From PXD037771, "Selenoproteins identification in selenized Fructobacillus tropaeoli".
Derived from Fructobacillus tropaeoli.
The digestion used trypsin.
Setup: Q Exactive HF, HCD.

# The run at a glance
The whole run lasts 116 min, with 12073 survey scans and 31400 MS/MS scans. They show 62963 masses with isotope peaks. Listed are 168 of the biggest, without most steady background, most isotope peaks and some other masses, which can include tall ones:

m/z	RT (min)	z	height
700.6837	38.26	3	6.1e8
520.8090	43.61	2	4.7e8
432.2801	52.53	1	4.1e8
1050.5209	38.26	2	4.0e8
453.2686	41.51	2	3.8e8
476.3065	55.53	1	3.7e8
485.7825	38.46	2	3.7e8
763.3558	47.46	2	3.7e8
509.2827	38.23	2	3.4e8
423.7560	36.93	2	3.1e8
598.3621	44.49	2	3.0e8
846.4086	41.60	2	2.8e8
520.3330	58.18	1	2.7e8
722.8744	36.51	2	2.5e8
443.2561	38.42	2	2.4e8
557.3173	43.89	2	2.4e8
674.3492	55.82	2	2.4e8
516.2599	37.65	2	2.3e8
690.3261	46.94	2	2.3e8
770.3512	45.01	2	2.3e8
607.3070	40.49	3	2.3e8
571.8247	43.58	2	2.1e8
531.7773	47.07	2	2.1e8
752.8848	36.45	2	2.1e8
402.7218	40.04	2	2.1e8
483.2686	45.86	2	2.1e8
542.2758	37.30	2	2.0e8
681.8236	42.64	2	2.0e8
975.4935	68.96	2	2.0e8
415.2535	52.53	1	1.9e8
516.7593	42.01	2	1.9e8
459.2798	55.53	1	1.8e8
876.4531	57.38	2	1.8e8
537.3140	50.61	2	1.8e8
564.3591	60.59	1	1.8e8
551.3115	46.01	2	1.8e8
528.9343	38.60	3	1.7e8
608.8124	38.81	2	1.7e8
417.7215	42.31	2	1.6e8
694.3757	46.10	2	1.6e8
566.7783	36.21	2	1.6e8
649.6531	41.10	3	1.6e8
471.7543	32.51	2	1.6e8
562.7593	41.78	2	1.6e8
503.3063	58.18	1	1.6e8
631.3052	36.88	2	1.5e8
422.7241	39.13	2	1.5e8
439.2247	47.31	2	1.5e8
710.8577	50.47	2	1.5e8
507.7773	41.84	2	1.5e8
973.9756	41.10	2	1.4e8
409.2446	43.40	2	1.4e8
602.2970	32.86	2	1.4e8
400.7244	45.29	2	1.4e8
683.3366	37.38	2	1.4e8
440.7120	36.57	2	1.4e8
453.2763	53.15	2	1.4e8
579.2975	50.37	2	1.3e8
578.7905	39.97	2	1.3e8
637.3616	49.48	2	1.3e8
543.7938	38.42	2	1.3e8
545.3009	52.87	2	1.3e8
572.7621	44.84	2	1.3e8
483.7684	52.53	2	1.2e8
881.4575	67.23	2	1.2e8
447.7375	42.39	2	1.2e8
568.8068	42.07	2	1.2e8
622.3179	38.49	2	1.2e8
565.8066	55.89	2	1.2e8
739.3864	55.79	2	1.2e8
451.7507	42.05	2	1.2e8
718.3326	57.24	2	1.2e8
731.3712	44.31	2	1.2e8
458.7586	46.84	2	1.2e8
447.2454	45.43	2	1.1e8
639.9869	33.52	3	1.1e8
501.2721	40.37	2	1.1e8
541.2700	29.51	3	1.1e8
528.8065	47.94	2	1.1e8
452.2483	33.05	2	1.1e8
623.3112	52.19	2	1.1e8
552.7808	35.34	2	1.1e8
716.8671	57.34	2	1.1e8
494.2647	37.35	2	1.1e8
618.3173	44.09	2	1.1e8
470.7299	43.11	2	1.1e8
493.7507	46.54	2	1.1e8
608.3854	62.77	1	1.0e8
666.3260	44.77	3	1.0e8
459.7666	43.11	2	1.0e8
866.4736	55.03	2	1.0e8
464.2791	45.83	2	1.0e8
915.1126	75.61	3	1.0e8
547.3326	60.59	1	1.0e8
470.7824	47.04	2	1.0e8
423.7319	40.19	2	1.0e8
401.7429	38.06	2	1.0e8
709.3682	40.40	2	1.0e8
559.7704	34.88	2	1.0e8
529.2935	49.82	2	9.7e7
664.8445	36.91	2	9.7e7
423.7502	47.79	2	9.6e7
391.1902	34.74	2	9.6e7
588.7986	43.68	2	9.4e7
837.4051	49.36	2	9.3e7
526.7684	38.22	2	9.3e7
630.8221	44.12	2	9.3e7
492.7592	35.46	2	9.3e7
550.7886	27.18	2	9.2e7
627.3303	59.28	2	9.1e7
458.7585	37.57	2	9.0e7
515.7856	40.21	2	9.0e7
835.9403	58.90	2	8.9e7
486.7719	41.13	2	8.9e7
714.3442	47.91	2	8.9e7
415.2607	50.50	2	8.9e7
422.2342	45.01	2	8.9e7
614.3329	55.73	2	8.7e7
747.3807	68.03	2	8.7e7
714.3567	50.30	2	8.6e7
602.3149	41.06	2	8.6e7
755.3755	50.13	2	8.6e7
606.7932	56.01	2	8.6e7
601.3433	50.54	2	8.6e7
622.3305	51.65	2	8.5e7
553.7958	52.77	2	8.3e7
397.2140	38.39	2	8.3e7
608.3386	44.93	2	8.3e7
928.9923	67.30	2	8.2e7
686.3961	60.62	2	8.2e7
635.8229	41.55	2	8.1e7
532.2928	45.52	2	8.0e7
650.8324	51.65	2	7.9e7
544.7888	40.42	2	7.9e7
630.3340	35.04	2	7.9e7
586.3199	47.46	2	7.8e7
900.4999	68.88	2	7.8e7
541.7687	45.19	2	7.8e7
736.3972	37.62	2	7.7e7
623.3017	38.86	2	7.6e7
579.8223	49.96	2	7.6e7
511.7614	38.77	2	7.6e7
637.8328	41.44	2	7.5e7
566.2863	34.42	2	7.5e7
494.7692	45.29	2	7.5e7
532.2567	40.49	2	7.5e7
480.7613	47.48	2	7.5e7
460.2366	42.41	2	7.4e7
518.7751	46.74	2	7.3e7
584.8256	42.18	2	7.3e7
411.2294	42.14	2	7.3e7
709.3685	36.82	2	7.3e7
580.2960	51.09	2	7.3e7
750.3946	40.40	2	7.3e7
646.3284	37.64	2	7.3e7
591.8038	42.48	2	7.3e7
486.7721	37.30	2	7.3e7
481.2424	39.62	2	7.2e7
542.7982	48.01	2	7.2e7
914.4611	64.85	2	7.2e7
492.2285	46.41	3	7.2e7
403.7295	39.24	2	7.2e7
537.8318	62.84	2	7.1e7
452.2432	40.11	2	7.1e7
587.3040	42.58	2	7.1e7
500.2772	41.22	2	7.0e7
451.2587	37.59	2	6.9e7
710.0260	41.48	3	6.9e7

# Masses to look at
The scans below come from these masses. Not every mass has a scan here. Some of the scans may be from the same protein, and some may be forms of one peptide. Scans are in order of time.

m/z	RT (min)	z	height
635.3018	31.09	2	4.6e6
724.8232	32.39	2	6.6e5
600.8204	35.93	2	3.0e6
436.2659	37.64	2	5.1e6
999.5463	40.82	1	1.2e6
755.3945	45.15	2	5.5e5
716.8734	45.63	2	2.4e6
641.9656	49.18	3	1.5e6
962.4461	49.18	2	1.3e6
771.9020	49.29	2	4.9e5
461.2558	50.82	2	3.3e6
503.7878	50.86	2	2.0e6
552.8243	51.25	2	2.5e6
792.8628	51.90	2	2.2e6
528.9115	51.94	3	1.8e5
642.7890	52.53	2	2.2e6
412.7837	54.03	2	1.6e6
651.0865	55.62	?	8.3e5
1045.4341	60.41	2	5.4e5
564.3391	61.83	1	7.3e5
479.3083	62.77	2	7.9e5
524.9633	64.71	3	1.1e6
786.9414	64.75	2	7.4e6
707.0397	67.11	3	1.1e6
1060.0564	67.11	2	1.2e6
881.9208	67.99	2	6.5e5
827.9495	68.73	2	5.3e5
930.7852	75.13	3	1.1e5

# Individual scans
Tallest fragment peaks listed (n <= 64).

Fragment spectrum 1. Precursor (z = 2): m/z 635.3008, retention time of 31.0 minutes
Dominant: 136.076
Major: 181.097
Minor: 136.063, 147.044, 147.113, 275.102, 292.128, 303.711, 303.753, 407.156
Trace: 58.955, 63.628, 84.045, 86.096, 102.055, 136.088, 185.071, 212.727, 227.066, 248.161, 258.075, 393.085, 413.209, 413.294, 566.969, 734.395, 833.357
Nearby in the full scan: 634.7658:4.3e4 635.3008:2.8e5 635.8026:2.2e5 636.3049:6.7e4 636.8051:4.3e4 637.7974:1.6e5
Annotation: {"147.11": "y1 +K", "248.16": "y2 +T", "292.13": "b2 +YQ", "407.16": "b3 +D", "275.10": "b2-17", "84.05": "imm(E-18)", "86.10": "imm(L/I)", "102.06": "imm(E)", "136.08": "imm(Y)"}
Best match: YQDESGQTLTK 0.99
Source protein: Peptide deformylase (def, A0A3F3GWE4)

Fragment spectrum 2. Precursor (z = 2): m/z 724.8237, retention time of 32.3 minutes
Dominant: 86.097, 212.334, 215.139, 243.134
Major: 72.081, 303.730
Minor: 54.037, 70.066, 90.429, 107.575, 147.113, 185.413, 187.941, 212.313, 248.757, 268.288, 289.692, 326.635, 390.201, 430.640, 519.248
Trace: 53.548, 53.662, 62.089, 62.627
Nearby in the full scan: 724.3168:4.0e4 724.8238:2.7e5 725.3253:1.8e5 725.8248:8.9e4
Annotation: {"147.11": "y1 +K", "390.20": "y3 +NE", "519.25": "y4 +E", "243.13": "b2 +LE", "215.14": "a2", "72.08": "imm(V)", "86.10": "imm(L/I)"}
Best match: LEVSQDEEENEK 0.55; alternatively none of these 0.45
Source protein: Peptide deformylase (def, A0A3F3GWE4), if the peptide is right

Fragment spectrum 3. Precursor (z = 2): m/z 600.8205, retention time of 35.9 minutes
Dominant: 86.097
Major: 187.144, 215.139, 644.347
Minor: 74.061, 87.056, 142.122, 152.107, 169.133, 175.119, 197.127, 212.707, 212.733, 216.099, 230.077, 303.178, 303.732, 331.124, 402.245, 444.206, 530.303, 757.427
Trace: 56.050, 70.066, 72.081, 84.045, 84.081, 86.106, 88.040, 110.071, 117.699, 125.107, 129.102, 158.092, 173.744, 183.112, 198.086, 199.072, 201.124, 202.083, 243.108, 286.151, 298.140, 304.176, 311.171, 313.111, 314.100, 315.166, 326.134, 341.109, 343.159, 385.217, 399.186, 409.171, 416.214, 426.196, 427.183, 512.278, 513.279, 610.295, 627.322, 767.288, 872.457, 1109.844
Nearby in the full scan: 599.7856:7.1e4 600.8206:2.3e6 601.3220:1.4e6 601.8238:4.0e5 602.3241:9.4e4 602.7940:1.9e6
Annotation: {"175.12": "y1 +R", "303.18": "y2 +Q", "402.25": "y3 +V", "530.30": "y4 +Q", "644.35": "y5 +N", "757.43": "y6 +I", "872.46": "y7 +D", "215.14": "b2 +LT", "444.21": "b4 +ND", "158.09": "y1-17", "286.15": "y2-17", "385.22": "y3-17", "513.28": "y4-17", "627.32": "y5-17", "197.13": "b2-18", "311.17": "b3-18", "426.20": "b4-18", "427.18": "b4-17", "187.14": "a2", "416.21": "a4", "198.09": "int. TN-18", "202.08": "int. ND-28", "216.10": "int. TN", "230.08": "int. ND", "243.11": "int. NQ", "313.11": "int. TND-18", "331.12": "int. TND", "343.16": "int. NDI", "72.08": "imm(V)", "74.06": "imm(T)", "84.05": "imm(Q-17)", "86.10": "imm(L/I)", "87.06": "imm(N)", "88.04": "imm(D)"}
Best match: LTNDINQVQR 0.99
Source protein: ATPase and permease component (MdlB) (R53137_KAKDMLNK_01355, A0ABM9MZV4)

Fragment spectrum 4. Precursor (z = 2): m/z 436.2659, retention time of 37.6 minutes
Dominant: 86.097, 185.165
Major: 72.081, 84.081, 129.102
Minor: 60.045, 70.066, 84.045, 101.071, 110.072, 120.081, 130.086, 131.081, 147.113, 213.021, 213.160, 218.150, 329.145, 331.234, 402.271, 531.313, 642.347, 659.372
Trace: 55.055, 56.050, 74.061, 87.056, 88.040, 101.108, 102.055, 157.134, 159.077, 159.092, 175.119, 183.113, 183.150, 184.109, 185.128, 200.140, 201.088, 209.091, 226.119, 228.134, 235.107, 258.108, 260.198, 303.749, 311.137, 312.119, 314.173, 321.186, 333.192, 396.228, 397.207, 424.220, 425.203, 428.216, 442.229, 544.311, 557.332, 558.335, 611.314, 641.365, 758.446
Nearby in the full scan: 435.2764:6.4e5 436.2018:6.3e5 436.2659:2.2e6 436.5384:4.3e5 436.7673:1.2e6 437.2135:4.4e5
Annotation: {"147.11": "y1 +K", "218.15": "y2 +A", "331.23": "y3 +L", "402.27": "y4 +A", "531.31": "y5 +E", "659.37": "y6 +Q", "758.45": "y7 +V", "213.16": "b2 +LV", "129.10": "y1-18", "130.09": "y1-17", "200.14": "y2-18", "641.37": "y6-18", "642.35": "y6-17", "321.19": "y6-18(2+)", "185.17": "a2", "157.13": "int. AL-28", "185.13": "int. AL", "201.09": "int. EA", "228.13": "int. VQ", "258.11": "int. QE", "311.14": "int. QEA-18", "314.17": "int. EAL", "329.15": "int. QEA", "428.22": "int. VQEA", "442.23": "int. QEAL", "72.08": "imm(V)", "84.05": "imm(E-18)", "84.08": "imm(K-17)", "86.10": "imm(L/I)", "101.07": "imm(Q)", "101.11": "imm(K)", "102.06": "imm(E)"}
Best match: LVQEALAK 0.99
Source protein: ATPase and permease component (MdlB) (R53137_KAKDMLNK_01355, A0ABM9MZV4)

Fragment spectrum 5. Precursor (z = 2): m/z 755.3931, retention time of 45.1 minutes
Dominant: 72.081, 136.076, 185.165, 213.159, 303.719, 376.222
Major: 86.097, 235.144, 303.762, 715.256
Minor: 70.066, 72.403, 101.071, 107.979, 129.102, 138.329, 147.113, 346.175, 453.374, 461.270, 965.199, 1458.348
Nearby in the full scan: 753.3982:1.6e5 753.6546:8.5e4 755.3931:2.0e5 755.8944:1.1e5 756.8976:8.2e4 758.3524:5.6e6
Annotation: {"147.11": "y1 +K", "461.27": "y4 +SQV", "213.16": "b2 +VL", "376.22": "b3 +Y", "129.10": "y1-18", "185.17": "a2", "72.08": "imm(V)", "86.10": "imm(L/I)", "101.07": "imm(Q)", "136.08": "imm(Y)"}
Best match: VLYVTGEESASQVK 0.75; alternatively none of these 0.25
Source protein: DNA repair protein RadA (radA, A0ABM9N0F6), if the peptide is right

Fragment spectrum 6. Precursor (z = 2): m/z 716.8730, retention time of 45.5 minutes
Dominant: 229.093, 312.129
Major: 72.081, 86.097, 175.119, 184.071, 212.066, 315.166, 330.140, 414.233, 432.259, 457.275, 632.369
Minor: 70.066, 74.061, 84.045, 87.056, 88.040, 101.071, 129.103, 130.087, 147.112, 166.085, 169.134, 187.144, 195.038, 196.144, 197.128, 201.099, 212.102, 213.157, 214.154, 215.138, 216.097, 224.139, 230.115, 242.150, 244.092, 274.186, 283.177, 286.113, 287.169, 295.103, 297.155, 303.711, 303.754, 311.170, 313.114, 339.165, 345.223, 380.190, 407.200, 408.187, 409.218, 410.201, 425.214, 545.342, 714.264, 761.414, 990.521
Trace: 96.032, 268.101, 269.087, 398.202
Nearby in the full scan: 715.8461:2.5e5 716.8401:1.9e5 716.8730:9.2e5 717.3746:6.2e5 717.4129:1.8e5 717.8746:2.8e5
Annotation: {"175.12": "y1 +R", "274.19": "y2 +V", "345.22": "y3 +A", "432.26": "y4 +S", "545.34": "y5 +L", "632.37": "y6 +S", "761.41": "y7 +E", "990.52": "y9 +TQ", "229.09": "b2 +NN", "330.14": "b3 +T", "212.07": "b2-17", "312.13": "b3-18", "313.11": "b3-17", "425.21": "b4-18", "87.06": "a1", "201.10": "a2", "187.14": "int. TI-28", "197.13": "int. TI-18", "212.10": "int. TQ-18", "215.14": "int. TI", "216.10": "int. NT", "230.12": "int. TQ", "72.08": "imm(V)", "74.06": "imm(T)", "84.05": "imm(E-18)", "86.10": "imm(L/I)", "101.07": "imm(Q)"}
Best match: NNTITQESLSAVR 0.99
Source protein: ATPase and permease component (MdlB) (R53137_KAKDMLNK_01355, A0ABM9MZV4)

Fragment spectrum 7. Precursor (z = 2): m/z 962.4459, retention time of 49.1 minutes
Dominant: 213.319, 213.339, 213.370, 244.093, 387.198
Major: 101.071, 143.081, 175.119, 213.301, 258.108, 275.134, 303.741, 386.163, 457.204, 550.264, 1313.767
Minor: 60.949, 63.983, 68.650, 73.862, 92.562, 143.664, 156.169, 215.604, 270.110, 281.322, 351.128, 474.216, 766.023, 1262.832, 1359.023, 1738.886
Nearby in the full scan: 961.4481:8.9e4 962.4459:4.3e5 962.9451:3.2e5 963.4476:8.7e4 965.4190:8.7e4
Annotation: {"175.12": "y1 +R", "387.20": "y3 +PD", "550.26": "y4 +Y", "143.08": "b2 +AA", "258.11": "b3 +D", "386.16": "b4 +Q", "457.20": "b5 +A", "101.07": "imm(Q)"}
Best match: AADQAQASEFINQYPDR 0.90
Source protein: ATPase and permease component (MdlB) (R53137_KAKDMLNK_01355, A0ABM9MZV4)

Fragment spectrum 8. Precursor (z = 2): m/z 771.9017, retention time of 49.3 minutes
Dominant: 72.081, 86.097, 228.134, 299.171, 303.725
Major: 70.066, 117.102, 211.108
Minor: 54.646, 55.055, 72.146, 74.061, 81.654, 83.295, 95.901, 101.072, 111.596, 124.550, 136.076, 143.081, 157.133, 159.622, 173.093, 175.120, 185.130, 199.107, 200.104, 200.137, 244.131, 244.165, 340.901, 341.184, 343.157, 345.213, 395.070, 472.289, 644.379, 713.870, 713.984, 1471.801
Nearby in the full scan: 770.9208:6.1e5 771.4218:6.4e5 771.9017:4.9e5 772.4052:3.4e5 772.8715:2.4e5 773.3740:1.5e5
Annotation: {"244.17": "y2 +PK", "345.21": "y3 +T", "228.13": "b2 +VQ", "299.17": "b3 +A", "713.87": "y13-17(2+)", "211.11": "b2-17", "200.14": "a2", "157.13": "int. AI-28", "185.13": "int. AI", "199.11": "int. TP", "200.10": "int. QA", "70.07": "imm(P)", "72.08": "imm(V)", "74.06": "imm(T)", "86.10": "imm(L/I)", "101.07": "imm(Q)"}
Best match: VQAINEVSLEDTPK 0.90
Source protein: DNA repair protein RadA (radA, A0ABM9N0F6)

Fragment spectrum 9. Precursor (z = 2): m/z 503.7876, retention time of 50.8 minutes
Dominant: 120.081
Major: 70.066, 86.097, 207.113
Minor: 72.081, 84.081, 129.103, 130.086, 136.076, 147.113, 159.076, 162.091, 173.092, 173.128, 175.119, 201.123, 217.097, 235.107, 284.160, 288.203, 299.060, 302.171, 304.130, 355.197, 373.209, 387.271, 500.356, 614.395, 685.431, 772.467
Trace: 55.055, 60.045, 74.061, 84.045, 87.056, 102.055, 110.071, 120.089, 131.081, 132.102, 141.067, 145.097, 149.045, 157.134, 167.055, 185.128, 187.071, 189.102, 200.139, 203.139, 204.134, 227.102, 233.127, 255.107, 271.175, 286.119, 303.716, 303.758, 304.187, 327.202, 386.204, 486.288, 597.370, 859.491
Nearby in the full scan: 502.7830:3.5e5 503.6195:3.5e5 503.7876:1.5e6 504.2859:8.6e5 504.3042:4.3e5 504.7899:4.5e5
Annotation: {"175.12": "y1 +R", "288.20": "y2 +I", "387.27": "y3 +V", "500.36": "y4 +L", "614.40": "y5 +N", "685.43": "y6 +A", "772.47": "y7 +S", "859.49": "y8 +S", "235.11": "b2 +FS", "271.18": "y2-17", "597.37": "y5-17", "217.10": "b2-18", "304.13": "b3-18", "207.11": "a2", "131.08": "int. SA-28", "141.07": "int. SA-18", "159.08": "int. SA", "327.20": "int. NLV", "386.20": "int. SANL", "60.05": "imm(S)", "72.08": "imm(V)", "86.10": "imm(L/I)", "87.06": "imm(N)", "120.08": "imm(F)"}
Best match: FSSANLVIR 0.99
Source protein: ATPase and permease component (MdlB) (R53137_KAKDMLNK_01355, A0ABM9MZV4)

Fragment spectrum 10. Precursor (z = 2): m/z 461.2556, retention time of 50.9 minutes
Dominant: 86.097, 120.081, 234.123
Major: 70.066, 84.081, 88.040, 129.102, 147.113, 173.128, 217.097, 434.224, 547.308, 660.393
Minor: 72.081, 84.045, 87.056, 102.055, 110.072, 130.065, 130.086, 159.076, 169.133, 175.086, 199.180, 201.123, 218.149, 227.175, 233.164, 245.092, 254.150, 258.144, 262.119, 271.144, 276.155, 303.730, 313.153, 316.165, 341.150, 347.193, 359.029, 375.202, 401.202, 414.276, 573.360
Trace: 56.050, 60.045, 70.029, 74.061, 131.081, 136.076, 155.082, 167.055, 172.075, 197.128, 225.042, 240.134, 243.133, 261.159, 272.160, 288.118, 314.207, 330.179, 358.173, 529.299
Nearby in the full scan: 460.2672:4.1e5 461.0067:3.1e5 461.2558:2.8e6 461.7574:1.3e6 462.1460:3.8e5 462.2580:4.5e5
Annotation: {"147.11": "y1 +K", "276.16": "y2 +E", "347.19": "y3 +A", "434.22": "y4 +S", "547.31": "y5 +L", "660.39": "y6 +L", "262.12": "b2 +NF", "375.20": "b3 +L", "129.10": "y1-18", "130.09": "y1-17", "258.14": "y2-18", "529.30": "y5-18", "245.09": "b2-17", "358.17": "b3-17", "87.06": "a1", "234.12": "a2", "131.08": "int. SA-28", "159.08": "int. SA", "173.13": "int. LS-28", "199.18": "int. LL-28", "201.12": "int. LS", "227.18": "int. LL", "233.16": "int. FL-28", "254.15": "int. LSA-18", "261.16": "int. FL", "272.16": "int. LSA", "288.12": "int. SAE", "314.21": "int. LLS", "401.20": "int. LSAE", "60.05": "imm(S)", "84.05": "imm(E-18)", "84.08": "imm(K-17)", "86.10": "imm(L/I)", "102.06": "imm(E)", "120.08": "imm(F)"}
Best match: NFLLSAEK 0.99
Source protein: Alkaline shock protein (Asp23) family (YloU) (R53137_KAKDMLNK_00426, A0ABN9YMP0)

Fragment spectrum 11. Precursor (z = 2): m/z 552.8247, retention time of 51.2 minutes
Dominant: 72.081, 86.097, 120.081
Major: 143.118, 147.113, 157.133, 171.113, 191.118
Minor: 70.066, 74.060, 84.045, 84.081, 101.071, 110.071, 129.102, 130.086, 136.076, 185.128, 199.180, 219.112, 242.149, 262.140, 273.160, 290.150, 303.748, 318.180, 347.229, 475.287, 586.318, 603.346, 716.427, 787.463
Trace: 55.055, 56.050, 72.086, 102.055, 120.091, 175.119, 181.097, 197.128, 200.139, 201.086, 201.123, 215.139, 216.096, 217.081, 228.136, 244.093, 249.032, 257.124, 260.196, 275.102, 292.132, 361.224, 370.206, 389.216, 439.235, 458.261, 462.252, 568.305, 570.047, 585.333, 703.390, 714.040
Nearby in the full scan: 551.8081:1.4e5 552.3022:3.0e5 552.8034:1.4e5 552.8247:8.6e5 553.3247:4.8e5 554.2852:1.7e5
Annotation: {"147.11": "y1 +K", "260.20": "y2 +I", "347.23": "y3 +S", "475.29": "y4 +Q", "603.35": "y5 +Q", "716.43": "y6 +I", "787.46": "y7 +A", "171.11": "b2 +VA", "318.18": "b3 +F", "389.22": "b4 +A", "129.10": "y1-18", "130.09": "y1-17", "458.26": "y4-17", "585.33": "y5-18", "586.32": "y5-17", "143.12": "a2", "361.22": "a4", "157.13": "int. AI-28", "185.13": "int. AI", "191.12": "int. AF-28", "201.12": "int. SI", "216.10": "int. QS", "219.11": "int. AF", "242.15": "int. IQ", "257.12": "int. QQ", "290.15": "int. AFA", "370.21": "int. IQQ", "72.08": "imm(V)", "84.05": "imm(Q-17)", "84.08": "imm(K-17)", "86.10": "imm(L/I)", "101.07": "imm(Q)", "120.08": "imm(F)"}
Best match: VAFAIQQSIK 0.99
Source protein: Alkaline shock protein (Asp23) family (YloU) (R53137_KAKDMLNK_00426, A0ABN9YMP0)

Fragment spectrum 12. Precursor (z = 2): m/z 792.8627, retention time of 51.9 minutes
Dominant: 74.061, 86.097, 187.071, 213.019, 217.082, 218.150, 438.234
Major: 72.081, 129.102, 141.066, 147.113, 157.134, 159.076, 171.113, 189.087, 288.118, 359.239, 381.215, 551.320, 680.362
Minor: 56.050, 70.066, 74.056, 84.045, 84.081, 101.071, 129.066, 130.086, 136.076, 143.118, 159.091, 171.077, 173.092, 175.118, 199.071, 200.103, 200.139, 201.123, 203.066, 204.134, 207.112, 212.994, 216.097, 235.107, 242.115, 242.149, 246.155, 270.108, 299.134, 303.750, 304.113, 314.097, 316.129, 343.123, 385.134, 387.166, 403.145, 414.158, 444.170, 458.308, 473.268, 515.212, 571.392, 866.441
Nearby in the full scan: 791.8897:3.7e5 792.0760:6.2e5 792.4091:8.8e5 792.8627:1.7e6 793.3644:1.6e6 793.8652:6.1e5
Annotation: {"147.11": "y1 +K", "218.15": "y2 +A", "381.22": "y3 +Y", "438.23": "y4 +G", "551.32": "y5 +I", "680.36": "y6 +E", "866.44": "y7 +W", "187.07": "b2 +AD", "288.12": "b3 +T", "403.15": "b4 +D", "129.10": "y1-18", "130.09": "y1-17", "200.14": "y2-18", "201.12": "y2-17", "270.11": "b3-18", "385.13": "b4-18", "159.08": "a2", "173.09": "int. TA", "189.09": "int. DT-28", "199.07": "int. DT-18", "203.07": "int. DS", "207.11": "int. YA-28", "217.08": "int. DT", "235.11": "int. YA", "304.11": "int. TDS", "316.13": "int. WE", "387.17": "int. AWE", "74.06": "imm(T)", "84.05": "imm(E-18)", "84.08": "imm(K-17)", "86.10": "imm(L/I)", "136.08": "imm(Y)", "159.09": "imm(W)"}
Best match: ADTDSGTAWEIGYAK 0.99
Source protein: Nucleoside 2-deoxyribosyltransferase (RCL) (R53137_KAKDMLNK_00635, A0ABM9MSS3)
Likely also present: VAATTTPAM[+15.9949]AQSEEQNGVLVIAR, charge 3, m/z 791.74; its peaks: b2 171.11, y1 175.12, b3 242.15, y2 246.16, y3 359.24, y4 458.31, y5 571.39

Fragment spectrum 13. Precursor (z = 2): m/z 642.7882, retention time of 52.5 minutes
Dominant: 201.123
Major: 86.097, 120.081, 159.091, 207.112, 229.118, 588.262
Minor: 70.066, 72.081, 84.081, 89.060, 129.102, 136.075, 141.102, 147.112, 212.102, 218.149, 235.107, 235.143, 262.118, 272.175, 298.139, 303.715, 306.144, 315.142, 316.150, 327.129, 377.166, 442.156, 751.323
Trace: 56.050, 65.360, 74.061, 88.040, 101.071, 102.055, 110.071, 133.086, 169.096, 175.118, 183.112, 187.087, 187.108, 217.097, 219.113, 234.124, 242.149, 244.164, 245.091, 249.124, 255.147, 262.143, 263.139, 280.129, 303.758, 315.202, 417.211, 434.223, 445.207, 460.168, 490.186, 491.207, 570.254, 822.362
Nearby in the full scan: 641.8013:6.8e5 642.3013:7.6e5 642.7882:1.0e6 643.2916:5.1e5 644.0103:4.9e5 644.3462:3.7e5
Annotation: {"147.11": "y1 +K", "377.17": "y3 +DD", "491.21": "y4 +N", "588.26": "y5 +P", "751.32": "y6 +Y", "822.36": "y7 +A", "229.12": "b2 +DL", "316.15": "b3 +S", "129.10": "y1-18", "570.25": "y5-18", "298.14": "b3-18", "445.21": "b4-18", "88.04": "a1", "201.12": "a2", "207.11": "int. SF-28", "212.10": "int. PN", "217.10": "int. SF-18", "219.11": "int. FA", "235.11": "int. SF", "306.14": "int. SFA", "327.13": "int. PND", "442.16": "int. PNDD", "70.07": "imm(P)", "84.08": "imm(K-17)", "86.10": "imm(L/I)", "120.08": "imm(F)", "136.08": "imm(Y)"}
Best match: DLSFAYPNDDK 0.99
Source protein: ATPase and permease component (MdlB) (R53137_KAKDMLNK_01355, A0ABM9MZV4)

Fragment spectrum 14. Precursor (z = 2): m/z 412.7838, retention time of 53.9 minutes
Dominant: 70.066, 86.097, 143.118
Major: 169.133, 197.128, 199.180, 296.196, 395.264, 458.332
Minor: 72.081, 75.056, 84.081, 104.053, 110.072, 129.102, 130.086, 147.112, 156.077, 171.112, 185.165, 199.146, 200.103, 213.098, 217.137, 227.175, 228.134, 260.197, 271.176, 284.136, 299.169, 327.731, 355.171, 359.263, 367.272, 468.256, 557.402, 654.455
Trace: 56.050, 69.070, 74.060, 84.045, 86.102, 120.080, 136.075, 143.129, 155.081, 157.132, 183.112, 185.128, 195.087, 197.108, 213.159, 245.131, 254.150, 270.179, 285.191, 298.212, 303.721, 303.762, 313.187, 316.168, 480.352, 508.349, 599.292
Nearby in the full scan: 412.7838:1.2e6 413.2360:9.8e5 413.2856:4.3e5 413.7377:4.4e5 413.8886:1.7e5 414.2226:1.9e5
Annotation: {"147.11": "y1 +K", "260.20": "y2 +I", "359.26": "y3 +V", "458.33": "y4 +V", "557.40": "y5 +V", "654.46": "y6 +P", "327.73": "y6(2+)", "171.11": "b2 +GI", "129.10": "y1-18", "130.09": "y1-17", "143.12": "a2", "169.13": "int. PV-28", "185.17": "int. VI-28", "197.13": "int. PV", "199.15": "int. VV", "213.16": "int. VI", "296.20": "int. PVV", "298.21": "int. VVV", "395.26": "int. PVVV", "508.35": "int. PVVVI", "70.07": "imm(P)", "72.08": "imm(V)", "84.08": "imm(K-17)", "86.10": "imm(L/I)"}
Best match: GIPVVVIK 0.99
Source protein: Nucleoside 2-deoxyribosyltransferase (RCL) (R53137_KAKDMLNK_00635, A0ABM9MSS3)

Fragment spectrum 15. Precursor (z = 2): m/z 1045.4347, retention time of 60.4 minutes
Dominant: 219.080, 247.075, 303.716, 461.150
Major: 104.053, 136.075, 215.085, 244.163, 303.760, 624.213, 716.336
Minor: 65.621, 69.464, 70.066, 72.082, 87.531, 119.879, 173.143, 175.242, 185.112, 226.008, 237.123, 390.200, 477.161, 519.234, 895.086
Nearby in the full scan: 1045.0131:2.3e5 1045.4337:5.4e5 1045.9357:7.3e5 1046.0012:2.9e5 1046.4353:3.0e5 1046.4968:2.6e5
Annotation: {"390.20": "y3 +NEK", "519.23": "y4 +E", "247.08": "b2 +DM", "461.15": "b4-18", "624.21": "b5-18", "219.08": "a2", "72.08": "imm(V)", "104.05": "imm(M)", "136.08": "imm(Y)"}
Best match: DMMTYLEVSQDEEENEK 0.60; alternatively none of these 0.40
Source protein: Peptide deformylase (def, A0A3F3GWE4), if the peptide is right

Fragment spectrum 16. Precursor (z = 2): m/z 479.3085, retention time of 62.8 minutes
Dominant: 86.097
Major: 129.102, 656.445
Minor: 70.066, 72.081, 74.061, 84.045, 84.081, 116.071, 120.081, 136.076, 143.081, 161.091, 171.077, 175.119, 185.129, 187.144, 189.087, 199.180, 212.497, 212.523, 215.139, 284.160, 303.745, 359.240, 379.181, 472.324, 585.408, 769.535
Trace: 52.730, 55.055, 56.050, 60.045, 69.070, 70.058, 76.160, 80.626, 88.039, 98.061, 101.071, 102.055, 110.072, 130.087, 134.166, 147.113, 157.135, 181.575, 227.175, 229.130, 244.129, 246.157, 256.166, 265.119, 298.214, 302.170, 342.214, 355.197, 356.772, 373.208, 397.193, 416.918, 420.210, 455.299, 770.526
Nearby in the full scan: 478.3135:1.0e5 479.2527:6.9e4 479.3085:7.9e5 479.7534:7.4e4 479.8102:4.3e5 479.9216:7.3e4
Annotation: {"175.12": "y1 +R", "246.16": "y2 +A", "359.24": "y3 +L", "472.32": "y4 +L", "585.41": "y5 +L", "656.45": "y6 +A", "769.54": "y7 +L", "189.09": "b2 +ST", "302.17": "b3 +L", "373.21": "b4 +A", "229.13": "y2-17", "342.21": "y3-17", "455.30": "y4-17", "171.08": "b2-18", "284.16": "b3-18", "355.20": "b4-18", "60.05": "a1", "161.09": "a2", "157.14": "int. LA-28", "185.13": "int. LA", "187.14": "int. TL-28", "199.18": "int. LL-28", "215.14": "int. TL", "227.18": "int. LL", "298.21": "int. LAL", "74.06": "imm(T)", "86.10": "imm(L/I)"}
Best match: STLALLLAR 0.99
Source protein: ATPase and permease component (MdlB) (R53137_KAKDMLNK_01355, A0ABM9MZV4)

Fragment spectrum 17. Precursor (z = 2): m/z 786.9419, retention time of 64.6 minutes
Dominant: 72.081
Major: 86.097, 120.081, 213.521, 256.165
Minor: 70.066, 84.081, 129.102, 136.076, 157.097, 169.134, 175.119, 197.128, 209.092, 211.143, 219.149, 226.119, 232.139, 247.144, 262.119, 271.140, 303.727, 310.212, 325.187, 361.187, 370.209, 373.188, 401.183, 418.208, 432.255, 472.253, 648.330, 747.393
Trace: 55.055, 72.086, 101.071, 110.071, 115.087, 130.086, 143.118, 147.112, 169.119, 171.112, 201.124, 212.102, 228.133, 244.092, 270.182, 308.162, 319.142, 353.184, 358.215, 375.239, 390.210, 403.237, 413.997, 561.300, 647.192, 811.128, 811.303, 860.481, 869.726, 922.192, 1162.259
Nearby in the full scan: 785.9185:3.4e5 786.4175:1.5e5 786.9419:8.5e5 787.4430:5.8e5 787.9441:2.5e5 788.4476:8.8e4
Annotation: {"175.12": "y1 +R", "232.14": "y2 +G", "432.26": "y4 +TV", "561.30": "y5 +E", "648.33": "y6 +S", "747.39": "y7 +V", "860.48": "y8 +I", "157.10": "b2 +GV", "256.17": "b3 +V", "403.24": "b4 +F", "129.10": "a2", "375.24": "a4", "169.13": "int. PV-28", "197.13": "int. PV", "201.12": "int. TV", "212.10": "int. NP", "219.15": "int. VF-28", "247.14": "int. VF", "262.12": "int. FN", "310.21": "int. PVI", "361.19": "int. VFN", "70.07": "imm(P)", "72.08": "imm(V)", "86.10": "imm(L/I)", "120.08": "imm(F)"}
Best match: GVVFNPVIVSETVGR 0.99
Source protein: Peptide deformylase (def, A0A3F3GWE4)

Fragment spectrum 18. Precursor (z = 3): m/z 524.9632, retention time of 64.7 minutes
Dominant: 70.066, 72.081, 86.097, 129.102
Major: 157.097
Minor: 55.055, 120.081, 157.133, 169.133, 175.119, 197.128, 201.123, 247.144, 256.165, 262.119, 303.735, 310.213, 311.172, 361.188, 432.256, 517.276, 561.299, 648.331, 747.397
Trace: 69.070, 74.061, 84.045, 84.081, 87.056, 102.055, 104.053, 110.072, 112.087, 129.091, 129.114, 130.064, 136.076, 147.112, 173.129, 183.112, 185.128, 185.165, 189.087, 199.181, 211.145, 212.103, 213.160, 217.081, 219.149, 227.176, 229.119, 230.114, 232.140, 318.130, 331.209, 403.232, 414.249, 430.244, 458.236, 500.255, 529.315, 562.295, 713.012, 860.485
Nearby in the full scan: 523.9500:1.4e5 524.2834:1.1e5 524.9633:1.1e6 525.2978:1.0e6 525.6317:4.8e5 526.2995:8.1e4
The same neutral mass as scan 17, in a different charge state and at about the same time. Recurring here: that scan's b4, y1, y2, y4, y5, y6, y7 and y8.
Annotation: {"175.12": "y1 +R", "232.14": "y2 +G", "331.21": "y3 +V", "432.26": "y4 +T", "561.30": "y5 +E", "648.33": "y6 +S", "747.40": "y7 +V", "860.49": "y8 +I", "157.10": "b2 +GV", "256.17": "b3 +V", "403.23": "b4 +F", "517.28": "b5 +N", "414.25": "y4-18", "500.26": "b5-17", "129.10": "a2", "169.13": "int. PV-28", "173.13": "int. TV-28", "183.11": "int. TV-18", "185.17": "int. VI-28", "189.09": "int. SE-28", "197.13": "int. PV", "201.12": "int. TV", "212.10": "int. NP", "213.16": "int. VI", "217.08": "int. SE", "219.15": "int. VF-28", "247.14": "int. VF", "262.12": "int. FN", "310.21": "int. PVI", "311.17": "int. NPV", "318.13": "int. SET", "361.19": "int. VFN", "458.24": "int. VFNP", "70.07": "imm(P)", "72.08": "imm(V)", "74.06": "imm(T)", "84.05": "imm(E-18)", "86.10": "imm(L/I)", "87.06": "imm(N)", "102.06": "imm(E)", "112.09": "imm(R-17)", "120.08": "imm(F)", "129.11": "imm(R)"}
Best match: GVVFNPVIVSETVGR 0.99
Source protein: Peptide deformylase (def, A0A3F3GWE4)

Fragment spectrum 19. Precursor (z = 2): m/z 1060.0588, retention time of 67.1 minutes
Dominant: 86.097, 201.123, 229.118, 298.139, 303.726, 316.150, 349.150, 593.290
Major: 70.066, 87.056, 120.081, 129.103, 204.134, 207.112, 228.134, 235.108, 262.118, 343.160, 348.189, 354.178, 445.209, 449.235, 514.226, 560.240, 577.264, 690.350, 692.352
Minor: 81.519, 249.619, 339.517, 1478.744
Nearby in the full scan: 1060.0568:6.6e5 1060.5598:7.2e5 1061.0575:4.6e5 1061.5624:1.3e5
Annotation: {"204.13": "y2 +GK", "348.19": "y4 +GS", "449.24": "y5 +T", "593.29": "y7 +GS", "692.35": "y8 +V", "229.12": "b2 +DI", "316.15": "b3 +S", "577.26": "b5 +FN", "690.35": "b6 +L", "129.10": "y1-18", "298.14": "b3-18", "445.21": "b4-18", "560.24": "b5-17", "201.12": "a2", "207.11": "int. SF-28", "228.13": "int. NL", "235.11": "int. SF", "262.12": "int. FN", "349.15": "int. SFN", "354.18": "int. PAGQ", "70.07": "imm(P)", "86.10": "imm(L/I)", "87.06": "imm(N)", "120.08": "imm(F)"}
Best match: DISFNLPAGQTLGIVGSTGSGK 0.90
Source protein: ATPase and permease component (MdlB) (R53137_KAKDMLNK_01355, A0ABM9MZV4)

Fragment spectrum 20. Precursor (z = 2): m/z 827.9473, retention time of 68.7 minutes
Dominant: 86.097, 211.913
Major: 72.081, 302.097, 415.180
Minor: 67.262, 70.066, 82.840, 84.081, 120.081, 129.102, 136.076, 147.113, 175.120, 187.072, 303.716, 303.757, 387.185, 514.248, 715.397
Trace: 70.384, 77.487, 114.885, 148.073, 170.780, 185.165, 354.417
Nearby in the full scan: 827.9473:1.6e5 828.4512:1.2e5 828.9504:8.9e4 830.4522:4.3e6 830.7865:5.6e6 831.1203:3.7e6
Annotation: {"147.11": "y1 +K", "715.40": "y7", "187.07": "b2 +DA", "302.10": "b3 +D", "415.18": "b4 +L", "514.25": "b5 +V", "129.10": "y1-18", "387.19": "a4", "70.07": "imm(P)", "72.08": "imm(V)", "84.08": "imm(K-17)", "86.10": "imm(L/I)"}
Best match: DADLVIEAIPESLAAK 0.90
Source protein: 3-hydroxyacyl-CoA dehydrogenase, NAD binding domain protein (FTRO_0030650, A0A3F3GYN3)

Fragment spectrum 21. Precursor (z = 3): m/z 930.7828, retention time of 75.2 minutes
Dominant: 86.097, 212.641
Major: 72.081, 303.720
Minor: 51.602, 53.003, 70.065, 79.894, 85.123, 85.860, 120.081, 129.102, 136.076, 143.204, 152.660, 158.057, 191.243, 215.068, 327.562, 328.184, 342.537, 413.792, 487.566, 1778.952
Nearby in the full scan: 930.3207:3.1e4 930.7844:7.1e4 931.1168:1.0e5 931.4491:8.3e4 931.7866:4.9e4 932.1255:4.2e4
Annotation: no assignments
Best match: unassigned

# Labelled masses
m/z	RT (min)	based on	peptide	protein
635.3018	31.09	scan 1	YQDESGQTLTK	def
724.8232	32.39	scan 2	LEVSQDEEENEK (uncertain)	def, if the peptide is right
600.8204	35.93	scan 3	LTNDINQVQR	ATPase and permease component (MdlB) (A0ABM9MZV4)
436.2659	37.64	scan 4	LVQEALAK	ATPase and permease component (MdlB) (A0ABM9MZV4)
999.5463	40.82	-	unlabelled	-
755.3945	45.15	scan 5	VLYVTGEESASQVK (uncertain)	radA, if the peptide is right
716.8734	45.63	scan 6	NNTITQESLSAVR	ATPase and permease component (MdlB) (A0ABM9MZV4)
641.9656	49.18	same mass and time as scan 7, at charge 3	AADQAQASEFINQYPDR	ATPase and permease component (MdlB) (A0ABM9MZV4)
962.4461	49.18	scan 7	AADQAQASEFINQYPDR	ATPase and permease component (MdlB) (A0ABM9MZV4)
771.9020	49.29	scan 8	VQAINEVSLEDTPK	radA
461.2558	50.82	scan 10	NFLLSAEK	Alkaline shock protein (Asp23) family (YloU) (A0ABN9YMP0)
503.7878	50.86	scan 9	FSSANLVIR	ATPase and permease component (MdlB) (A0ABM9MZV4)
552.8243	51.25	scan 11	VAFAIQQSIK	Alkaline shock protein (Asp23) family (YloU) (A0ABN9YMP0)
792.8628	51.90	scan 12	ADTDSGTAWEIGYAK	Nucleoside 2-deoxyribosyltransferase (RCL) (A0ABM9MSS3)
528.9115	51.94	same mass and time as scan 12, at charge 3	ADTDSGTAWEIGYAK	Nucleoside 2-deoxyribosyltransferase (RCL) (A0ABM9MSS3)
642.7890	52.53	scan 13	DLSFAYPNDDK	ATPase and permease component (MdlB) (A0ABM9MZV4)
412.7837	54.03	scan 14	GIPVVVIK	Nucleoside 2-deoxyribosyltransferase (RCL) (A0ABM9MSS3)
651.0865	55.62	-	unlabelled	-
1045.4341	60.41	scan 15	DMMTYLEVSQDEEENEK (uncertain)	def, if the peptide is right
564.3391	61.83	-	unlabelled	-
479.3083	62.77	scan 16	STLALLLAR	ATPase and permease component (MdlB) (A0ABM9MZV4)
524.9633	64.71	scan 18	GVVFNPVIVSETVGR	def
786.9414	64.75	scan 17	GVVFNPVIVSETVGR	def
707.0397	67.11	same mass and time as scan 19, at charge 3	DISFNLPAGQTLGIVGSTGSGK	ATPase and permease component (MdlB) (A0ABM9MZV4)
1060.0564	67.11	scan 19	DISFNLPAGQTLGIVGSTGSGK	ATPase and permease component (MdlB) (A0ABM9MZV4)
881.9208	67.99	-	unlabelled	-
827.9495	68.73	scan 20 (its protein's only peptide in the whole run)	DADLVIEAIPESLAAK	3-hydroxyacyl-CoA dehydrogenase, NAD binding domain protein (A0A3F3GYN3) (rests on one peptide)
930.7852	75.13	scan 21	unlabelled	-

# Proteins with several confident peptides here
- Scans 1, 17 and 18: 2 peptides of Peptide deformylase (def, A0A3F3GWE4). These scans cover residues 97-111 and 141-151 of its 192 residues. Scans 2 and 15 may belong here too.
- Scans 3, 4, 6, 7, 9, 13, 16 and 19: 8 peptides of ATPase and permease component (MdlB) (R53137_KAKDMLNK_01355, A0ABM9MZV4). These scans cover residues 106-124, 190-202, 337-347, 352-382, 443-459 and 508-515 of its 577 residues.
- Scans 10 and 11: 2 peptides of Alkaline shock protein (Asp23) family (YloU) (R53137_KAKDMLNK_00426, A0ABN9YMP0). These scans cover residues 11-18 and 95-104 of its 149 residues.
- Scans 12 and 14: 2 peptides of Nucleoside 2-deoxyribosyltransferase (RCL) (R53137_KAKDMLNK_00635, A0ABM9MSS3). These scans cover residues 81-95 and 98-105 of its 148 residues.